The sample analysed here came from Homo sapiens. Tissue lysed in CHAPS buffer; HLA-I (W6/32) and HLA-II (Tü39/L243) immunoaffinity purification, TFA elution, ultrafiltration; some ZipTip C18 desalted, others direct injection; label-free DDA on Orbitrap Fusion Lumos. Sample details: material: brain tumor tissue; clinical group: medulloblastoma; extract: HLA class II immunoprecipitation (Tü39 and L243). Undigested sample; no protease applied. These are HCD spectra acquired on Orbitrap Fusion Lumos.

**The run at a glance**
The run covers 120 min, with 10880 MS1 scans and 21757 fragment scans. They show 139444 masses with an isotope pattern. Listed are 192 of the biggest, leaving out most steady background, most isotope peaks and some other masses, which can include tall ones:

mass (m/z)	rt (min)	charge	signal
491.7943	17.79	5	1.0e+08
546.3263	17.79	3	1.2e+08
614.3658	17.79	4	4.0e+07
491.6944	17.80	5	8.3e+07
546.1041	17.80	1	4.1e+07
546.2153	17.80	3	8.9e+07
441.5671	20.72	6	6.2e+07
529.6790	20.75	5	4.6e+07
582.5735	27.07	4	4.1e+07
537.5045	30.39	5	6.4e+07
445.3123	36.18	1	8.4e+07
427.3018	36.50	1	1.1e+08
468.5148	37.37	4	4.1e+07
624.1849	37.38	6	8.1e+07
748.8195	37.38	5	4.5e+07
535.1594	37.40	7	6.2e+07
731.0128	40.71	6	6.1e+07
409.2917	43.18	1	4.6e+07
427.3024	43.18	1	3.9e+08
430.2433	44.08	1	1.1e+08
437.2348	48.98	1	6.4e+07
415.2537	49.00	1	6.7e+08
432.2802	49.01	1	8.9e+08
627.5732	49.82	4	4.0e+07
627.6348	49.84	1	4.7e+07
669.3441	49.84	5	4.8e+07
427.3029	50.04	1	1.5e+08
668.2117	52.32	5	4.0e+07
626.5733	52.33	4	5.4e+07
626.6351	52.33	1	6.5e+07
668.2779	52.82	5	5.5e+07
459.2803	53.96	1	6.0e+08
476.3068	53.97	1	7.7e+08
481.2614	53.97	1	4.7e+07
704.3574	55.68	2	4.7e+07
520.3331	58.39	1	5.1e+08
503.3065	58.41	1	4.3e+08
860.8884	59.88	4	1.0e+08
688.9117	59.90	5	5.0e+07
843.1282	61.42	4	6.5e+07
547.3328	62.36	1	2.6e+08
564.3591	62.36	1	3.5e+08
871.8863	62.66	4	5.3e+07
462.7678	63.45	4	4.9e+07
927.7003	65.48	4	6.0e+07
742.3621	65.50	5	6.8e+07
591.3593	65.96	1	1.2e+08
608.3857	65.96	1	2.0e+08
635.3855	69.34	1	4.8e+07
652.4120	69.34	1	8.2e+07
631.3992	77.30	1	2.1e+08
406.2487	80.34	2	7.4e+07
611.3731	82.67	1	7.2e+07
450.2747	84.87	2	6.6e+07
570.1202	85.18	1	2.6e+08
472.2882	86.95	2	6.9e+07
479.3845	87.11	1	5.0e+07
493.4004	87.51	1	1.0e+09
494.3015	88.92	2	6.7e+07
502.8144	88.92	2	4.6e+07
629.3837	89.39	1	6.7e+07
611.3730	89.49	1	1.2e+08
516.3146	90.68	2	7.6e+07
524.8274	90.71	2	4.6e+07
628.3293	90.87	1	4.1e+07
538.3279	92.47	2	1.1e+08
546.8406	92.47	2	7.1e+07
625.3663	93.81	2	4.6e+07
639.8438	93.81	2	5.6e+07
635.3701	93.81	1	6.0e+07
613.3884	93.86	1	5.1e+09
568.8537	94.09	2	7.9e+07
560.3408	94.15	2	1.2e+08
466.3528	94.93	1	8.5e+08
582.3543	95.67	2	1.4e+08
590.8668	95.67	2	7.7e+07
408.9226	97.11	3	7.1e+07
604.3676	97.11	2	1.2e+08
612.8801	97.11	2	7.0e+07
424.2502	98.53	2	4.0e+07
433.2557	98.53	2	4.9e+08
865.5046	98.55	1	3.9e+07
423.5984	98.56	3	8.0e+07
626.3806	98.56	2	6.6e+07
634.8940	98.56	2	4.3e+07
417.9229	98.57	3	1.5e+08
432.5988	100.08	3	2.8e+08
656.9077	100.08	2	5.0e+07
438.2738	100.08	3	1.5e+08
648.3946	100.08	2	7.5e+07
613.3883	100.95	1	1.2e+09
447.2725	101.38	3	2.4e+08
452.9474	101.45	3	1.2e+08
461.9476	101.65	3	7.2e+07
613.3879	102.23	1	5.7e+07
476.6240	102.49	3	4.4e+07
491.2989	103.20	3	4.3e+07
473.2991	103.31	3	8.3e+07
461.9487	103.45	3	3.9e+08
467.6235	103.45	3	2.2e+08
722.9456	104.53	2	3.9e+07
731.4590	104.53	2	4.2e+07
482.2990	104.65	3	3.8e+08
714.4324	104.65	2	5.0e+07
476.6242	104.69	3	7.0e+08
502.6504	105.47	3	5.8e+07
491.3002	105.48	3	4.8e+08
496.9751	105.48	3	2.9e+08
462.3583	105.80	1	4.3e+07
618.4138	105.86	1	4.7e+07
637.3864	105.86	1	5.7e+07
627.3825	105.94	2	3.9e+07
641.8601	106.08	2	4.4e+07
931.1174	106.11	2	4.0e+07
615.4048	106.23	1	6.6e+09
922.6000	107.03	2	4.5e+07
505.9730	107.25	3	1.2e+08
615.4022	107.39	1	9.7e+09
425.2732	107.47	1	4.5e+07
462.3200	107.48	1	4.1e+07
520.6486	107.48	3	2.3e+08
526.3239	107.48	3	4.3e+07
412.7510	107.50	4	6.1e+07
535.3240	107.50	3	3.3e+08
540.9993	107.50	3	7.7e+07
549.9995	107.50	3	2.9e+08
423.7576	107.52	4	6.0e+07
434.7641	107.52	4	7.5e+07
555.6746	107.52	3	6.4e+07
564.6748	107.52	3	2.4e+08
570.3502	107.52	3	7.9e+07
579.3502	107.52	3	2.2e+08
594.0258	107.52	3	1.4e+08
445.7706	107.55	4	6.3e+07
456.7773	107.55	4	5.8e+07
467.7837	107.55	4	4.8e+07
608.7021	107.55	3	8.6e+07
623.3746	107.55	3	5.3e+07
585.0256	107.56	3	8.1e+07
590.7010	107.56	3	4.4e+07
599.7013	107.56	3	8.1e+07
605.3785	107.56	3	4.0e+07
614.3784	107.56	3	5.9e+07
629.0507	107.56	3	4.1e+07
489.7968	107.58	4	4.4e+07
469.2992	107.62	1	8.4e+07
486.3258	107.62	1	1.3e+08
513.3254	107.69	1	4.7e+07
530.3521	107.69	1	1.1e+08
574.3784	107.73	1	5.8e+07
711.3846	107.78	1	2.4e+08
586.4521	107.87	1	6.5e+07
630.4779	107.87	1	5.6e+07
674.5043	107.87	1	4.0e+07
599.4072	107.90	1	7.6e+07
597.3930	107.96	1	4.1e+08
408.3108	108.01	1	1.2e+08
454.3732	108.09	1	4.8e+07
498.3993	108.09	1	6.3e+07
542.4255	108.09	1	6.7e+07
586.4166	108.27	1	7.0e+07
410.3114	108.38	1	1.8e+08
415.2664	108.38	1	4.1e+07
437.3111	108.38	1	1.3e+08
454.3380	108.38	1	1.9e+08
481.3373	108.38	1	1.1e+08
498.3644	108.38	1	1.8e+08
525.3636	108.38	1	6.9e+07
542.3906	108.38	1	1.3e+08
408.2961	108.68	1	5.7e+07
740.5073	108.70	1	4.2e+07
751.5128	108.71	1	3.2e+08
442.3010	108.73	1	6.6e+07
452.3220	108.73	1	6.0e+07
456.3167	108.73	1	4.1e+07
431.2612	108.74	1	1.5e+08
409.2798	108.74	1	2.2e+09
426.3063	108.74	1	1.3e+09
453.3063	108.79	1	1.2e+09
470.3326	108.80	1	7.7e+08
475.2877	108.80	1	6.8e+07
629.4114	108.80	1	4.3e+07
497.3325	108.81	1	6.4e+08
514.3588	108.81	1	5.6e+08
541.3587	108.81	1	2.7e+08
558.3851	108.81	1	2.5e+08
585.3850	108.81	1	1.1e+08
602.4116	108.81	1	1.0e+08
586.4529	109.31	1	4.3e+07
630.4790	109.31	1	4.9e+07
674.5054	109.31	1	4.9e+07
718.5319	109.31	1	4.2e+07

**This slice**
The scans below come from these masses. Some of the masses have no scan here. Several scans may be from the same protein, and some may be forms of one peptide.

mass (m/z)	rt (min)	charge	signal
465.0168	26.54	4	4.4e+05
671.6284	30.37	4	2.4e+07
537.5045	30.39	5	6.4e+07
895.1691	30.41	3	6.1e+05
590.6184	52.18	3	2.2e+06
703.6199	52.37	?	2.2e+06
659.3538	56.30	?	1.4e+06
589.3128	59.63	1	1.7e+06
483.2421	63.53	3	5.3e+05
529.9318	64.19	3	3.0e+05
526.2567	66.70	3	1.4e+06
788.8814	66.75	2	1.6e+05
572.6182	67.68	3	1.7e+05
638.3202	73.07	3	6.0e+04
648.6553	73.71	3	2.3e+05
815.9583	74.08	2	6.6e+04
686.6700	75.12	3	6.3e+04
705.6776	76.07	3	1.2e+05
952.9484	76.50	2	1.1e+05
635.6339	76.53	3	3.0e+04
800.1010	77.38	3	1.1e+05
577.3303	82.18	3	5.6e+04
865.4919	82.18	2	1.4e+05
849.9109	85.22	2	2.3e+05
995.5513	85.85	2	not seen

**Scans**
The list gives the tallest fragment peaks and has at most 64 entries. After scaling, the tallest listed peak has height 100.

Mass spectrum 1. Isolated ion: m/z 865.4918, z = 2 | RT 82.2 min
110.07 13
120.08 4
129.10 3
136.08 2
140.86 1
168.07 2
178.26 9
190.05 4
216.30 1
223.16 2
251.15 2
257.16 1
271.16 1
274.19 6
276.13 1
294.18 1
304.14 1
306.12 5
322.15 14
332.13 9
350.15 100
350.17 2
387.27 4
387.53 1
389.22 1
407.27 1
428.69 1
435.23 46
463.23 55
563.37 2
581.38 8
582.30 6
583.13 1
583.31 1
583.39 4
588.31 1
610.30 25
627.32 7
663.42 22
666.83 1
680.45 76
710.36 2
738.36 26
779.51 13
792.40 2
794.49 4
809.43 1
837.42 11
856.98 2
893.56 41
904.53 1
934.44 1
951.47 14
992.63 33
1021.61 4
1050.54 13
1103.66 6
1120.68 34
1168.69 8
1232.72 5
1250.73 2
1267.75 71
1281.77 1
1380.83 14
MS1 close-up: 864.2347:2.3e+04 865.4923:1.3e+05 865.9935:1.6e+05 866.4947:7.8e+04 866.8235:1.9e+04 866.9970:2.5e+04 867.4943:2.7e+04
Candidate sequences:
1. [Gln->pyro-Glu]-QTHIFQVNVPPVIRV - 99%
Matched peaks: 110.07 is imm. H; 120.08 is imm. F; 223.16 is internal HI-CO; 251.15 is internal HI; 257.16 is y2-NH3; 274.19 is y2; 276.13 is internal FQ; 294.18 is internal VPP; 322.15 is a3; 332.13 is b3-H2O; 350.15 is b3; 387.27 is y3; 389.22 is internal IFQ; 407.27 is internal PPVI; 435.23 is a4; 463.23 is b4; 563.37 is internal PPVIR; 582.30 is a5; 583.39 is y5; 610.30 is b5; 663.42 is y6-NH3; 680.45 is y6; 710.36 is a6; 738.36 is b6; 779.51 is y7; 809.43 is a7; 837.42 is b7; 856.98 is parent-NH3 2+; 893.56 is y8; 934.44 is b8-NH3; 951.47 is b8; 992.63 is y9; 1050.54 is b9; 1103.66 is y10-NH3; 1120.68 is y10; 1250.73 is y11-NH3; 1267.75 is y11; 1380.83 is y12

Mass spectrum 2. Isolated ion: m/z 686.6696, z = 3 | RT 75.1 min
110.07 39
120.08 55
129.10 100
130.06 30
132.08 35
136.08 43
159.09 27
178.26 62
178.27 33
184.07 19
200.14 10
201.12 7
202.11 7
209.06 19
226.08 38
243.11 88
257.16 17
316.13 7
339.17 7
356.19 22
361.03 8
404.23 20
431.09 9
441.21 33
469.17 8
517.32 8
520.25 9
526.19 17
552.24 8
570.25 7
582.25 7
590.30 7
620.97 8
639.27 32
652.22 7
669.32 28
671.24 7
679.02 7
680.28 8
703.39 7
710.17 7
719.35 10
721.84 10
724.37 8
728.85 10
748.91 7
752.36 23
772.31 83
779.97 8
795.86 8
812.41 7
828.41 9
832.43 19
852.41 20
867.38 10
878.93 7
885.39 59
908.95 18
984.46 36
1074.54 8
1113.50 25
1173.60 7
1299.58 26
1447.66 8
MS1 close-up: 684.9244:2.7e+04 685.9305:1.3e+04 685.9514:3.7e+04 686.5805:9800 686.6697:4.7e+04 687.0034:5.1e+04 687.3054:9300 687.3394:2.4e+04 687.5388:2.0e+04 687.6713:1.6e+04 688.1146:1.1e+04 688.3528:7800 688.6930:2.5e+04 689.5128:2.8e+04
Candidate sequences:
1. NQIGAKFWEVISDEHGID - 99%
Matched peaks: 110.07 is imm. H; 120.08 is imm. F; 159.09 is imm. W; 200.14 is internal AK; 201.12 is internal IS; 226.08 is b2-NH3; 243.11 is b2; 257.16 is internal GAK; 316.13 is internal WE; 339.17 is b3-NH3; 356.19 is b3; 404.23 is internal GAKF; 441.21 is y4; 469.17 is internal SDEH; 552.24 is y5-H2O; 570.25 is y5; 772.31 is y7; 867.38 is y8-H2O; 885.39 is y8; 984.46 is y9; 1074.54 is b9; 1113.50 is y10; 1173.60 is b10; 1299.58 is y11

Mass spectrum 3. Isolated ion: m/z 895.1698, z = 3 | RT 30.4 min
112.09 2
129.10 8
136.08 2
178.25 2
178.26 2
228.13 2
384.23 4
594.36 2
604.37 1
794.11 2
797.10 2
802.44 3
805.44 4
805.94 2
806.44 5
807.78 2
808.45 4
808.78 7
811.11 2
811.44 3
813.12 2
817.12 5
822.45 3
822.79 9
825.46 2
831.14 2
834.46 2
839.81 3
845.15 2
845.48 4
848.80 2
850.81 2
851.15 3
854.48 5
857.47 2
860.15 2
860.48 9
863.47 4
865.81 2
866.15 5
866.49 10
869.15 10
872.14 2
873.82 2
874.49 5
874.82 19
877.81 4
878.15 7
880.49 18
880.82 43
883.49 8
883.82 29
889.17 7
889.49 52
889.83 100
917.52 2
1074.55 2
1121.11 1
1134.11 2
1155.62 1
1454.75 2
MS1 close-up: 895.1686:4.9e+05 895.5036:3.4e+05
Candidate sequences:
1. VQRLTYRRRLSYNTASNKTRLS - 90%
Matched peaks: 112.09 is imm. R-NH3; 136.08 is imm. Y; 228.13 is b2; 384.23 is b3; 604.37 is y5; 805.44 is y7; 805.94 is y14 2+; 889.17 is parent-H2O 3+; 889.49 is parent-NH3 3+; 889.83 is parent-NH3 3+ M+1; 917.52 is b7; 1074.55 is y10-NH3; 1454.75 is y13

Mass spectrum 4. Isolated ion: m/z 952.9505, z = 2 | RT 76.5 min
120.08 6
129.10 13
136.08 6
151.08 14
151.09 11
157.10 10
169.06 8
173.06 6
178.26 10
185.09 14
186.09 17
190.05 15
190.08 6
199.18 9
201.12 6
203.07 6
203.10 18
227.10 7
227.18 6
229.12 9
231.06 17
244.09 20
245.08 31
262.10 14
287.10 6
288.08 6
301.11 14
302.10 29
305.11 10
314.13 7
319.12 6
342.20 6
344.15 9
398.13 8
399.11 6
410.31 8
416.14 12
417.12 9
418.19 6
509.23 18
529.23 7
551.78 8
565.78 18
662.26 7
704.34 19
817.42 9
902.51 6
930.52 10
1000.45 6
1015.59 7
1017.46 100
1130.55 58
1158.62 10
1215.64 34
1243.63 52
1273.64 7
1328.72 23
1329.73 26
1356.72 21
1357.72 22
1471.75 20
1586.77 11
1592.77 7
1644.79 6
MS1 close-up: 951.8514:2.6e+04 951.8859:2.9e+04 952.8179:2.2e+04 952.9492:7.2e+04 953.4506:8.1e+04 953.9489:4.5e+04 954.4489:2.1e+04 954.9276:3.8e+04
Candidate sequences:
1. SPEPRSFTDLLLDDGQD - 99%
Matched peaks: 120.08 is imm. F; 157.10 is a2; 173.06 is internal DG; 185.09 is b2; 186.09 is internal GQ; 199.18 is internal LL-CO; 201.12 is internal DL-CO; 203.07 is internal DD-CO; 227.10 is internal PE; 227.18 is internal LL; 229.12 is internal DL; 231.06 is internal DD; 244.09 is y2-H2O; 245.08 is y2-NH3; 262.10 is y2; 288.08 is internal DDG; 301.11 is y3-H2O; 302.10 is y3-NH3; 314.13 is b3; 319.12 is y3; 342.20 is internal DLL; 344.15 is internal LDD; 416.14 is y4-H2O; 417.12 is y4-NH3; 509.23 is b9 2+; 565.78 is b10 2+; 662.26 is y6; 704.34 is internal PRSFTD; 1017.46 is b9; 1130.55 is b10; 1215.64 is a11; 1243.63 is b11; 1328.72 is a12; 1329.73 is a12 M+1; 1356.72 is b12; 1357.72 is b12 M+1; 1471.75 is b13; 1586.77 is b14

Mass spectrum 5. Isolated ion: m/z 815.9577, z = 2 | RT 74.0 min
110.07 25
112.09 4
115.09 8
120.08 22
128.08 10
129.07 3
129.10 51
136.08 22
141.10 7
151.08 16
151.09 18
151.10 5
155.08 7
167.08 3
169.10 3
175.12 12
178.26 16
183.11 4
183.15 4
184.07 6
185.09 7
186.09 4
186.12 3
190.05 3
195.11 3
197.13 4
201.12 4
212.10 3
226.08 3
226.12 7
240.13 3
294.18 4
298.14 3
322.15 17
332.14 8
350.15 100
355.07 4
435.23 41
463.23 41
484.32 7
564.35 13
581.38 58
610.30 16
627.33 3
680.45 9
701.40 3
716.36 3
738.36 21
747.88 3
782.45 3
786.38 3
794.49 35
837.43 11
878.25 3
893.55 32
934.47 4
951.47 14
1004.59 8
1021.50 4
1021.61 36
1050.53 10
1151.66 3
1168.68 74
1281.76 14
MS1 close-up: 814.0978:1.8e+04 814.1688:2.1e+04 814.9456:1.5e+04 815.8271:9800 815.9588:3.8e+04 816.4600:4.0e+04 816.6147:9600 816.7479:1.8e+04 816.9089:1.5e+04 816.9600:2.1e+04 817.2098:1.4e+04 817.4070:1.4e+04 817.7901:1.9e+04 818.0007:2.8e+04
Compared with scan 1, this peptide measures about 99.07 Da lighter. The peaks in common include scan 1's b3, b4, b5, b6, b7, b8 and b9. Shifted by that mass: that scan's y2 to 175.12 (y1 here), y5 to 484.32 (y4 here), y6 to 581.38 (y5 here), y7 to 680.45 (y6 here), y8 to 794.49 (y7 here).
Candidate sequences:
1. [Gln->pyro-Glu]-QTHIFQVNVPPVIR - 99%
Matched peaks: 110.07 is imm. H; 112.09 is imm. R-NH3; 120.08 is imm. F; 175.12 is y1; 185.09 is a2; 195.11 is internal PP; 197.13 is internal VP; 294.18 is internal VPP; 322.15 is a3; 332.14 is b3-H2O; 350.15 is b3; 435.23 is a4; 463.23 is b4; 484.32 is y4; 564.35 is y5-NH3; 581.38 is y5; 610.30 is b5; 680.45 is y6; 701.40 is y12-NH3 2+; 738.36 is b6; 794.49 is y7; 837.43 is b7; 893.55 is y8; 951.47 is b8; 1004.59 is y9-NH3; 1021.61 is y9; 1050.53 is b9; 1151.66 is y10-NH3; 1168.68 is y10; 1281.76 is y11

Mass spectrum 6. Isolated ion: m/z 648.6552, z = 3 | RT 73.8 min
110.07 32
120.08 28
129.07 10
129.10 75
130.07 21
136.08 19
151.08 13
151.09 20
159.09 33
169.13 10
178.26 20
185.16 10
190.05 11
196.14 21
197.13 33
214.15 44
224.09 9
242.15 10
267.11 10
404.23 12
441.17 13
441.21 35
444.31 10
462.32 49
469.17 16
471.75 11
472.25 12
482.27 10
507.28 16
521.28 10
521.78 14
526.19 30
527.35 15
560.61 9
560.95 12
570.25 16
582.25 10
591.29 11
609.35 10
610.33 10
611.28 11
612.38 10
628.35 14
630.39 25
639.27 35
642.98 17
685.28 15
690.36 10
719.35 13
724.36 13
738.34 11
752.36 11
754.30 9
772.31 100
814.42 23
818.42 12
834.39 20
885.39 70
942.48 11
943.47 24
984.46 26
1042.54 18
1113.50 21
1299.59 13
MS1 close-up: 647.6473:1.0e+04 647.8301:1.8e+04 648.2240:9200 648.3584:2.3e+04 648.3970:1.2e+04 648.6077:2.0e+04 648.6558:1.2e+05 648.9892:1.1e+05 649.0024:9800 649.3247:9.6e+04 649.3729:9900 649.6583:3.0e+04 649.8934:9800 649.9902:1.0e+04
Against scan 2, this peptide measures about 114.04 Da lighter. Shared peaks include scan 2's y4, y5, y7, y8, y9, y10 and y11. Shifted by that mass: that scan's b3 to 242.15 (b2 here).
Candidate sequences:
1. QIGAKFWEVISDEHGID - 99%
Matched peaks: 110.07 is imm. H; 120.08 is imm. F; 129.07 is internal GA; 159.09 is imm. W; 214.15 is a2; 242.15 is b2; 267.11 is internal EH; 404.23 is internal GAKF; 441.21 is y4; 469.17 is internal SDEH; 471.75 is b8-H2O 2+; 472.25 is b8-H2O 2+ M+1; 521.28 is b9-H2O 2+; 570.25 is y5; 591.29 is internal KFWE; 628.35 is b6-NH3; 642.98 is parent-NH3 3+; 685.28 is y6; 754.30 is y7-H2O; 772.31 is y7; 814.42 is b7-NH3; 885.39 is y8; 942.48 is b8-H2O; 943.47 is b8-NH3; 984.46 is y9; 1042.54 is b9-NH3; 1113.50 is y10; 1299.59 is y11

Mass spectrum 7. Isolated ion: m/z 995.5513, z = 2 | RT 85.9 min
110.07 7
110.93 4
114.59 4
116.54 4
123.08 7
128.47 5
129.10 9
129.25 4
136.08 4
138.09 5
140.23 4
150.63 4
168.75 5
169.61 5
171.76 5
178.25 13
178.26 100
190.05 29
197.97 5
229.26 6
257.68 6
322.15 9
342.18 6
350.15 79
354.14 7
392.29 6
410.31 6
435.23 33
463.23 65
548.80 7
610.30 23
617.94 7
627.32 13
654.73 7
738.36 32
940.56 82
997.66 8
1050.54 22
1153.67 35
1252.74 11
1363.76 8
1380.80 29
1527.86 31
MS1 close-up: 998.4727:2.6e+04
Relative to scan 1, the neutral mass is about 260.12 Da heavier. The peaks in common include that scan's b3, b4, b5, b6 and b9. Shifted by that mass: that scan's y6 to 940.56 (y8 here), y8 to 1153.67 (y10 here), y9 to 1252.74 (y11 here), y10 to 1380.80 (y12 here), y11 to 1527.86 (y13 here).
Candidate sequences:
1. [Gln->pyro-Glu]-QTHIFQVNVPPVIRVYP - 90%
Matched peaks: 110.07 is imm. H; 136.08 is imm. Y; 322.15 is a3; 342.18 is internal QVN; 350.15 is b3; 435.23 is a4; 463.23 is b4; 610.30 is b5; 738.36 is b6; 940.56 is y8; 1050.54 is b9; 1153.67 is y10; 1252.74 is y11; 1363.76 is y12-NH3; 1380.80 is y12; 1527.86 is y13

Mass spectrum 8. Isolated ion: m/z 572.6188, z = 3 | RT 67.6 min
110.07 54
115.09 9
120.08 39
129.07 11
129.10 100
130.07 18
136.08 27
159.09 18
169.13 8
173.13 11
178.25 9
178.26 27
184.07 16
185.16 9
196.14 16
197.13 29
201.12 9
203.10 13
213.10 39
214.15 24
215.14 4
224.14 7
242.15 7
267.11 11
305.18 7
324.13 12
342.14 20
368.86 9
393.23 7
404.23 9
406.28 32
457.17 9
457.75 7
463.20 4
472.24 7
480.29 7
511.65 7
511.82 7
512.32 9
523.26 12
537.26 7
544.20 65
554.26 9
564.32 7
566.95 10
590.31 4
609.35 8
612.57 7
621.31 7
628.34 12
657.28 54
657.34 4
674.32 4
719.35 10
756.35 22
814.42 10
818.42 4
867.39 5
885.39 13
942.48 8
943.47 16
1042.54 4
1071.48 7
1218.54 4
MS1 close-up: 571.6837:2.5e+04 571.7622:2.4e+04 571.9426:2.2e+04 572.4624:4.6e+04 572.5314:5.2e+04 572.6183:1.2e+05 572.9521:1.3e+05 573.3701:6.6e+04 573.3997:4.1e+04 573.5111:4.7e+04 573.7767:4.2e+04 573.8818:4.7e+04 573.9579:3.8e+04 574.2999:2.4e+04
Relative to scan 6, this peptide measures about 228.11 Da lighter. Recurring here: that scan's b2. Shifted by that mass: scan 6's y4 to 213.10 (y2 here), y5 to 342.14 (y3 here), y6 to 457.17 (y4 here), y7 to 544.20 (y5 here), y8 to 657.28 (y6 here).
Candidate sequences:
1. QIGAKFWEVISDEHG - 99%
Matched peaks: 110.07 is imm. H; 120.08 is imm. F; 129.07 is internal GA; 159.09 is imm. W; 173.13 is internal IS-CO; 201.12 is internal IS; 213.10 is y2; 214.15 is a2; 224.14 is b2-H2O; 242.15 is b2; 267.11 is internal EH; 324.13 is y3-H2O; 342.14 is y3; 404.23 is internal GAKF; 457.17 is y4; 463.20 is internal FWE; 480.29 is b5-H2O; 544.20 is y5; 628.34 is b6-NH3; 657.28 is y6; 756.35 is y7; 814.42 is b7-NH3; 867.39 is y8-H2O; 885.39 is y8; 942.48 is b8-H2O; 943.47 is b8-NH3; 1042.54 is b9-NH3; 1071.48 is y9; 1218.54 is y10

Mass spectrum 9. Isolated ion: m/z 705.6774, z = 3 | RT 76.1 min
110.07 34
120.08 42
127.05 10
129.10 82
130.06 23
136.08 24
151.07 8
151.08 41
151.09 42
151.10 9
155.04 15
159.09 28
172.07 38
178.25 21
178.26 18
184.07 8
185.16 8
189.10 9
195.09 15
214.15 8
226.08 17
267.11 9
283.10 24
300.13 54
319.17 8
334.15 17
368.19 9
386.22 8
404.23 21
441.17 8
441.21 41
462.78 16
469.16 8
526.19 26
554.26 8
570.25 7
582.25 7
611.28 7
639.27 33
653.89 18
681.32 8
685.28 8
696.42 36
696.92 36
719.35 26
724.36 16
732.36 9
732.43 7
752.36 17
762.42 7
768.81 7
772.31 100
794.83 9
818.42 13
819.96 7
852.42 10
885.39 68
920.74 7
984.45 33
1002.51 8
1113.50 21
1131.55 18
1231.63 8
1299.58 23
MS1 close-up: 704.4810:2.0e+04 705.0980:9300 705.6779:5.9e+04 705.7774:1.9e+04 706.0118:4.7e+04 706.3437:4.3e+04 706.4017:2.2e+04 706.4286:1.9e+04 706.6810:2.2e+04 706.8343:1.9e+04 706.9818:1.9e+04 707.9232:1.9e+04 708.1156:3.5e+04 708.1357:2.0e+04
Compared with scan 2, this peptide measures about 57.02 Da heavier. Recurring here: scan 2's y4, y5, y7, y8, y9, y10 and y11. Moved by the same mass: that scan's b2 to 300.13 (b3 here), b9 to 1131.55 (b10 here).
Candidate sequences:
1. GNQIGAKFWEVISDEHGID - 99%
Matched peaks: 110.07 is imm. H; 120.08 is imm. F; 155.04 is b2-NH3; 159.09 is imm. W; 172.07 is b2; 195.09 is internal HG; 267.11 is internal EH; 283.10 is b3-NH3; 300.13 is b3; 334.15 is internal FW; 404.23 is internal GAKF; 441.21 is y4; 469.16 is internal SDEH; 570.25 is y5; 685.28 is y6; 772.31 is y7; 885.39 is y8; 984.45 is y9; 1002.51 is b9; 1113.50 is y10; 1131.55 is b10; 1299.58 is y11

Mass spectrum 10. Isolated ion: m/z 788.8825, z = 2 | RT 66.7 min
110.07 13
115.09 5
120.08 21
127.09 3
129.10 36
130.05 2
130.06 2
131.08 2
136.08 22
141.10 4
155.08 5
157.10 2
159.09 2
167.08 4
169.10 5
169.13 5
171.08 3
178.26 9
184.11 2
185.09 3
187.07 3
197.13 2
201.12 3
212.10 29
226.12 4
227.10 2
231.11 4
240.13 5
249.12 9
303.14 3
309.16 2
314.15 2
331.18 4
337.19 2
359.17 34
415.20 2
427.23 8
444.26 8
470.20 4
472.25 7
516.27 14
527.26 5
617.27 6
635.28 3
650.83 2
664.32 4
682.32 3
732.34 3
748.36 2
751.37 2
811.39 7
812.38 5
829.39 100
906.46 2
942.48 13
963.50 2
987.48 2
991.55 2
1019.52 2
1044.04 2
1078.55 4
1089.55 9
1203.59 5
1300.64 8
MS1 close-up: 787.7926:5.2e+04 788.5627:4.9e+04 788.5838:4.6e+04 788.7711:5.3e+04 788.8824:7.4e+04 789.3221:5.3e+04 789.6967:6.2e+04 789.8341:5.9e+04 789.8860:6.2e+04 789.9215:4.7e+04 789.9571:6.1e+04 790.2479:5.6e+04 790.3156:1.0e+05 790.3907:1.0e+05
Candidate sequences:
1. EFPNFIPTDGRHF - 99%
Matched peaks: 110.07 is imm. H; 120.08 is imm. F; 184.11 is internal PN-CO; 212.10 is internal PN; 249.12 is a2; 303.14 is y2; 359.17 is internal FPN; 415.20 is y7 2+; 470.20 is b4-H2O; 472.25 is internal PNFI; 516.27 is y4; 527.26 is internal PTDGR; 617.27 is b5-H2O; 635.28 is b5; 650.83 is y11 2+; 664.32 is internal PTDGRH; 732.34 is y6; 811.39 is y7-H2O; 812.38 is y7-NH3; 829.39 is y7; 942.48 is y8; 1089.55 is y9; 1203.59 is y10; 1300.64 is y11

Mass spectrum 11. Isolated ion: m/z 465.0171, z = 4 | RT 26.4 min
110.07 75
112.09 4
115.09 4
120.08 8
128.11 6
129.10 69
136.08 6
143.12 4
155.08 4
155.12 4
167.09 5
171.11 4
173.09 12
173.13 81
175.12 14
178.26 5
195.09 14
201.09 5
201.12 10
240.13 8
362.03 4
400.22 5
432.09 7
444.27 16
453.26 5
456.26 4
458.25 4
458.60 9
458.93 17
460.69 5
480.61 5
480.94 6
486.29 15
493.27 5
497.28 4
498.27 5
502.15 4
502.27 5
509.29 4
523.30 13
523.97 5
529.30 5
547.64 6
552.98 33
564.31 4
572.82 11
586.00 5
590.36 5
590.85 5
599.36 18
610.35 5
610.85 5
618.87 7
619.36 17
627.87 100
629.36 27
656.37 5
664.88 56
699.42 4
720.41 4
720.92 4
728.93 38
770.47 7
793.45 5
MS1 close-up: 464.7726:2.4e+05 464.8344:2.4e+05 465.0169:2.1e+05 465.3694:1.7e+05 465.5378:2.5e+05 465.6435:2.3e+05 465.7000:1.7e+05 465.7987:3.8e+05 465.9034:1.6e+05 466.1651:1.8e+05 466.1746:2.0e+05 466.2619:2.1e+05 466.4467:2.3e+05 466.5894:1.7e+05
Candidate sequences:
1. TVAEKALQEYRKKHR - 99%
Matched peaks: 110.07 is imm. H; 112.09 is imm. R-NH3; 136.08 is imm. Y; 143.12 is internal VA-CO; 171.11 is internal VA; 173.09 is internal AE-CO; 173.13 is a2; 175.12 is y1; 201.09 is internal AE; 201.12 is b2; 400.22 is internal AEKA; 444.27 is y6 2+; 486.29 is y11 3+; 529.30 is b5; 552.98 is y13 3+; 564.31 is y8-NH3 2+; 572.82 is y8 2+; 586.00 is y14 3+; 629.36 is y9 2+; 664.88 is y10 2+; 720.41 is y11-NH3 2+; 720.92 is y11-NH3 2+ M+1; 728.93 is y11 2+; 793.45 is y12 2+

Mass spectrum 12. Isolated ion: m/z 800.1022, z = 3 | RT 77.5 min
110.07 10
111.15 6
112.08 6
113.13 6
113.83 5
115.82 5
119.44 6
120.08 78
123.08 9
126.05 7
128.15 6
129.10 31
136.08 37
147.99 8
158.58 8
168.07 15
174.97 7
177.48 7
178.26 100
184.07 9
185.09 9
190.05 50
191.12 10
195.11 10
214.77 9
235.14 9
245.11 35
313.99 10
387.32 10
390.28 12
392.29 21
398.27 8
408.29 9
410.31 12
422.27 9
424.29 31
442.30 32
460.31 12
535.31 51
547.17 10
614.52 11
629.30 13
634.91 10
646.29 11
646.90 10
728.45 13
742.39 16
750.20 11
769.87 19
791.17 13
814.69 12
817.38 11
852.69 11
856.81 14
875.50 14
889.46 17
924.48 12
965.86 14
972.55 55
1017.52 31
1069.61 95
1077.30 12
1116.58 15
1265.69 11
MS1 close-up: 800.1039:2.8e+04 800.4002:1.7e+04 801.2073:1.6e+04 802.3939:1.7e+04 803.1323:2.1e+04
Candidate sequences:
1. VYQTHIFQVNVPPVIRVYPE - 90%
Matched peaks: 110.07 is imm. H; 120.08 is imm. F; 136.08 is imm. Y; 195.11 is internal PP; 235.14 is a2; 245.11 is y2; 535.31 is y9 2+; 629.30 is b5; 728.45 is internal PVIRVY; 742.39 is b6; 875.50 is y7; 889.46 is b7; 972.55 is y8; 1017.52 is b8; 1069.61 is y9; 1116.58 is b9; 1265.69 is y11-NH3

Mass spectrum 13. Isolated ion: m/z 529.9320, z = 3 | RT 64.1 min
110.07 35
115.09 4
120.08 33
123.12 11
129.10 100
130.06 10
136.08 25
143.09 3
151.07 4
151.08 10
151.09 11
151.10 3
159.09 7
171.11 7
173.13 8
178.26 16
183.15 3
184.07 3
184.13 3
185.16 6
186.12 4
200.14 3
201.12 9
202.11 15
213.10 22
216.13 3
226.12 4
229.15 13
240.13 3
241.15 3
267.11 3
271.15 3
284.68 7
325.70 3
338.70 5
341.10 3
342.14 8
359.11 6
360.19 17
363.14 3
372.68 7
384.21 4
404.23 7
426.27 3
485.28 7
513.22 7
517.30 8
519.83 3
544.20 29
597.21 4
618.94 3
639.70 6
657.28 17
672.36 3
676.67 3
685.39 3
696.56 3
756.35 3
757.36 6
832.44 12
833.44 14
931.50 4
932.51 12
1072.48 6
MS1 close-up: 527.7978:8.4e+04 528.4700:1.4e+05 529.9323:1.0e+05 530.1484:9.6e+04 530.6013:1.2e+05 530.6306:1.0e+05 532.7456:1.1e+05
Relative to scan 8, the neutral mass is about 128.06 Da lighter. Recurring here: that scan's y2, y3, y5, y6 and y7.
Candidate sequences:
1. IGAKFWEVISDEHG - 99%
Matched peaks: 110.07 is imm. H; 120.08 is imm. F; 159.09 is imm. W; 171.11 is b2; 213.10 is y2; 342.14 is y3; 404.23 is internal GAKF; 544.20 is y5; 657.28 is y6; 685.39 is b6-H2O; 756.35 is y7; 832.44 is b7; 931.50 is b8

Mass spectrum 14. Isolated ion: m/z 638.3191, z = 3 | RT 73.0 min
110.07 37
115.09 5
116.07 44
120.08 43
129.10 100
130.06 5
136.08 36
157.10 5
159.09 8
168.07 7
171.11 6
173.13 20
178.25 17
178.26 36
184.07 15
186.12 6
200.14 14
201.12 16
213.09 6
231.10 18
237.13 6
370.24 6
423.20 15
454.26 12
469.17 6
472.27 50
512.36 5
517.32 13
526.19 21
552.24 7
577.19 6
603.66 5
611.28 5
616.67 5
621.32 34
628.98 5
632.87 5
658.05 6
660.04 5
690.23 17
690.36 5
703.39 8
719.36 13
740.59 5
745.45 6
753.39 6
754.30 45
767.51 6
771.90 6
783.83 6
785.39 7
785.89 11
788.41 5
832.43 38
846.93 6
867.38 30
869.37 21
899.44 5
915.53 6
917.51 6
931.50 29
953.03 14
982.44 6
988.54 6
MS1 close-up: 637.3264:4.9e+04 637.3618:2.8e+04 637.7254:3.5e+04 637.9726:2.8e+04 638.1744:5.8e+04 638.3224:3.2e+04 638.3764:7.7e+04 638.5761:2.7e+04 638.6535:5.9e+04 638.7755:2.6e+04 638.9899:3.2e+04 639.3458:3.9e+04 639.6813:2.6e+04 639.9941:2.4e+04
Against scan 13, this peptide measures about 325.16 Da heavier. Recurring here: scan 13's b2, b7 and b8. Moved by the same mass: scan 13's y5 to 869.37 (y8 here), y6 to 982.44 (y9 here).
Candidate sequences:
1. IGAKFWEVISDEHGIDP - 99%
Matched peaks: 110.07 is imm. H; 116.07 is y1; 120.08 is imm. F; 159.09 is imm. W; 171.11 is b2; 213.09 is y2-H2O; 231.10 is y2; 370.24 is b4; 423.20 is internal HGID; 469.17 is internal SDEH; 517.32 is b5; 703.39 is b6; 785.39 is b14 2+; 785.89 is b14 2+ M+1; 832.43 is b7; 869.37 is y8; 899.44 is b16 2+; 931.50 is b8; 982.44 is y9

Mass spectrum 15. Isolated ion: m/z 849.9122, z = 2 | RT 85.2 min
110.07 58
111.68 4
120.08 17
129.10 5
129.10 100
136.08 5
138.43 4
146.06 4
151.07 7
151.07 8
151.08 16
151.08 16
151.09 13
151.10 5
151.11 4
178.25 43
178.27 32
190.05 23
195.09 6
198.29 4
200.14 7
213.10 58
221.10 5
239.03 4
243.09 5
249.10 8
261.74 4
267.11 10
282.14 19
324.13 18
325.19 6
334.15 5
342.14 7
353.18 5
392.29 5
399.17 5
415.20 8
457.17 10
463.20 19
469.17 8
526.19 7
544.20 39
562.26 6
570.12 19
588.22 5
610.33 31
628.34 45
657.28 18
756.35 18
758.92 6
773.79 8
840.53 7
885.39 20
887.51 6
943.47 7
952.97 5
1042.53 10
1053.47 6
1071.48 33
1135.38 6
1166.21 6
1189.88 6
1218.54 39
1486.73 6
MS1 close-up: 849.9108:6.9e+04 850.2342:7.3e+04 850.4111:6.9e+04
Relative to scan 8, the neutral mass is about 17.02 Da lighter. Shared peaks include that scan's y3, y4, y5, y6, y7, y8, y9 and y10.
Candidate sequences:
1. [Gln->pyro-Glu]-QIGAKFWEVISDEHG - 99%
Matched peaks: 110.07 is imm. H; 120.08 is imm. F; 195.09 is y2-H2O; 200.14 is internal AK; 213.10 is y2; 249.10 is internal EH-H2O; 267.11 is internal EH; 282.14 is b3; 324.13 is y3-H2O; 325.19 is a4; 334.15 is internal FW; 342.14 is y3; 353.18 is b4; 415.20 is internal WEV; 457.17 is y4; 463.20 is internal FWE; 469.17 is internal SDEH; 526.19 is y5-H2O; 544.20 is y5; 562.26 is internal FWEV; 610.33 is b6-H2O; 628.34 is b6; 657.28 is y6; 756.35 is y7; 885.39 is y8; 943.47 is b8; 1042.53 is b9; 1053.47 is y9-H2O; 1071.48 is y9; 1218.54 is y10; 1486.73 is b13

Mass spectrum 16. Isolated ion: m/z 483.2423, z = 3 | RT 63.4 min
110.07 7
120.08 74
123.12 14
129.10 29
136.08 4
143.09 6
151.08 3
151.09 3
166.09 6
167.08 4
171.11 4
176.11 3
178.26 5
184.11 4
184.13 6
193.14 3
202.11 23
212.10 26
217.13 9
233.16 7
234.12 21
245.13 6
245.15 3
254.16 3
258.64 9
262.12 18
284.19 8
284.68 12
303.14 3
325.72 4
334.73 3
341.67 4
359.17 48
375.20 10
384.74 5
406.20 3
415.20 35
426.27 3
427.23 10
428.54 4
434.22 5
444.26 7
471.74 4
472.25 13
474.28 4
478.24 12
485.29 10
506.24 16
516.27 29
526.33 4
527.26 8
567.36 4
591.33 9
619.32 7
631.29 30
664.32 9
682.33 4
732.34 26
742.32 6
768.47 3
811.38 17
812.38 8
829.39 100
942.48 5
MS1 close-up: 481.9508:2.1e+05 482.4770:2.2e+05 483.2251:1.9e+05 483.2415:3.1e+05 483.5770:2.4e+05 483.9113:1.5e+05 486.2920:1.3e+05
Relative to scan 10, the neutral mass is about 129.05 Da lighter. Shared peaks include scan 10's y2, y4, y6, y7, y7 2+ and y8. Shifted by that mass: scan 10's b5 to 506.24 (b4 here).
Candidate sequences:
1. FPNFIPTDGRHF - 99%
Matched peaks: 110.07 is imm. H; 120.08 is imm. F; 166.09 is y1; 184.11 is internal PN-CO; 212.10 is internal PN; 217.13 is a2; 234.12 is internal NF-CO; 245.13 is b2; 258.64 is y4 2+; 262.12 is internal NF; 303.14 is y2; 359.17 is b3; 375.20 is internal NFI; 406.20 is y7-H2O 2+; 415.20 is y7 2+; 434.22 is y11 3+; 471.74 is y8 2+; 472.25 is internal PNFI; 478.24 is a4; 506.24 is b4; 516.27 is y4; 527.26 is internal PTDGR; 591.33 is a5; 619.32 is b5; 631.29 is y5; 664.32 is internal PTDGRH; 732.34 is y6; 811.38 is y7-H2O; 829.39 is y7; 942.48 is y8

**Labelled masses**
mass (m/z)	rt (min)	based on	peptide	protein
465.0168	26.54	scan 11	TVAEKALQEYRKKHR	CLU
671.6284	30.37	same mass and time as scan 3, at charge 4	VQRLTYRRRLSYNTASNKTRLS	RPL34
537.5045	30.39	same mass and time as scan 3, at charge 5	VQRLTYRRRLSYNTASNKTRLS	RPL34
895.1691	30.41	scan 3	VQRLTYRRRLSYNTASNKTRLS	RPL34
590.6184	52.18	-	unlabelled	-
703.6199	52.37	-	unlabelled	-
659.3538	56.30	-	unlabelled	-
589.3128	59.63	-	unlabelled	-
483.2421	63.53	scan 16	FPNFIPTDGRHF	CNTN2
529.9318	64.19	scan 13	IGAKFWEVISDEHG	TUBB2B (or a close relative)
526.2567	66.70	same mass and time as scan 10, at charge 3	EFPNFIPTDGRHF	CNTN2
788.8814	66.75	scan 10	EFPNFIPTDGRHF	CNTN2
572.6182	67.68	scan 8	QIGAKFWEVISDEHG	TUBB2B (or a close relative)
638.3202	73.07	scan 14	IGAKFWEVISDEHGIDP	TUBB2B (or a close relative)
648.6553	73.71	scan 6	QIGAKFWEVISDEHGID	TUBB2B (or a close relative)
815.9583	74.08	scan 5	[Gln->pyro-Glu]-QTHIFQVNVPPVIR	FSTL5
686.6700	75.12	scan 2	NQIGAKFWEVISDEHGID	TUBB2B (or a close relative)
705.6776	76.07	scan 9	GNQIGAKFWEVISDEHGID	TUBB2B (or a close relative)
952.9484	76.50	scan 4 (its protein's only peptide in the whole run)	SPEPRSFTDLLLDDGQD	PLXDC2 (rests on one peptide)
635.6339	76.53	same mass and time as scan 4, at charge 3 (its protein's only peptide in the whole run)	SPEPRSFTDLLLDDGQD	PLXDC2 (rests on one peptide)
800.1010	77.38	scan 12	VYQTHIFQVNVPPVIRVYPE	FSTL5
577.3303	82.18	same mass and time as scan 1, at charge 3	[Gln->pyro-Glu]-QTHIFQVNVPPVIRV	FSTL5
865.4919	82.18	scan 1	[Gln->pyro-Glu]-QTHIFQVNVPPVIRV	FSTL5
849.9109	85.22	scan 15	[Gln->pyro-Glu]-QIGAKFWEVISDEHG	TUBB2B (or a close relative)
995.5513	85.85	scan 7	[Gln->pyro-Glu]-QTHIFQVNVPPVIRVYP	FSTL5

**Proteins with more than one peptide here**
- Scans 1, 5, 7 and 12: 4 peptides of Follistatin-related protein 5 (FSTL5, Q8N475). These scans cover residues 329-348 of its 847 residues.
- Scans 2, 6, 8, 9, 13, 14 and 15: 6 peptides of Tubulin beta-2B chain (TUBB2B, Q9BVA1). These scans cover residues 13-32 of its 445 residues. Each could also come from a close relative.
- Scans 10 and 16: 2 peptides of Contactin-2 (CNTN2, Q02246). These scans cover residues 172-184 of its 1040 residues.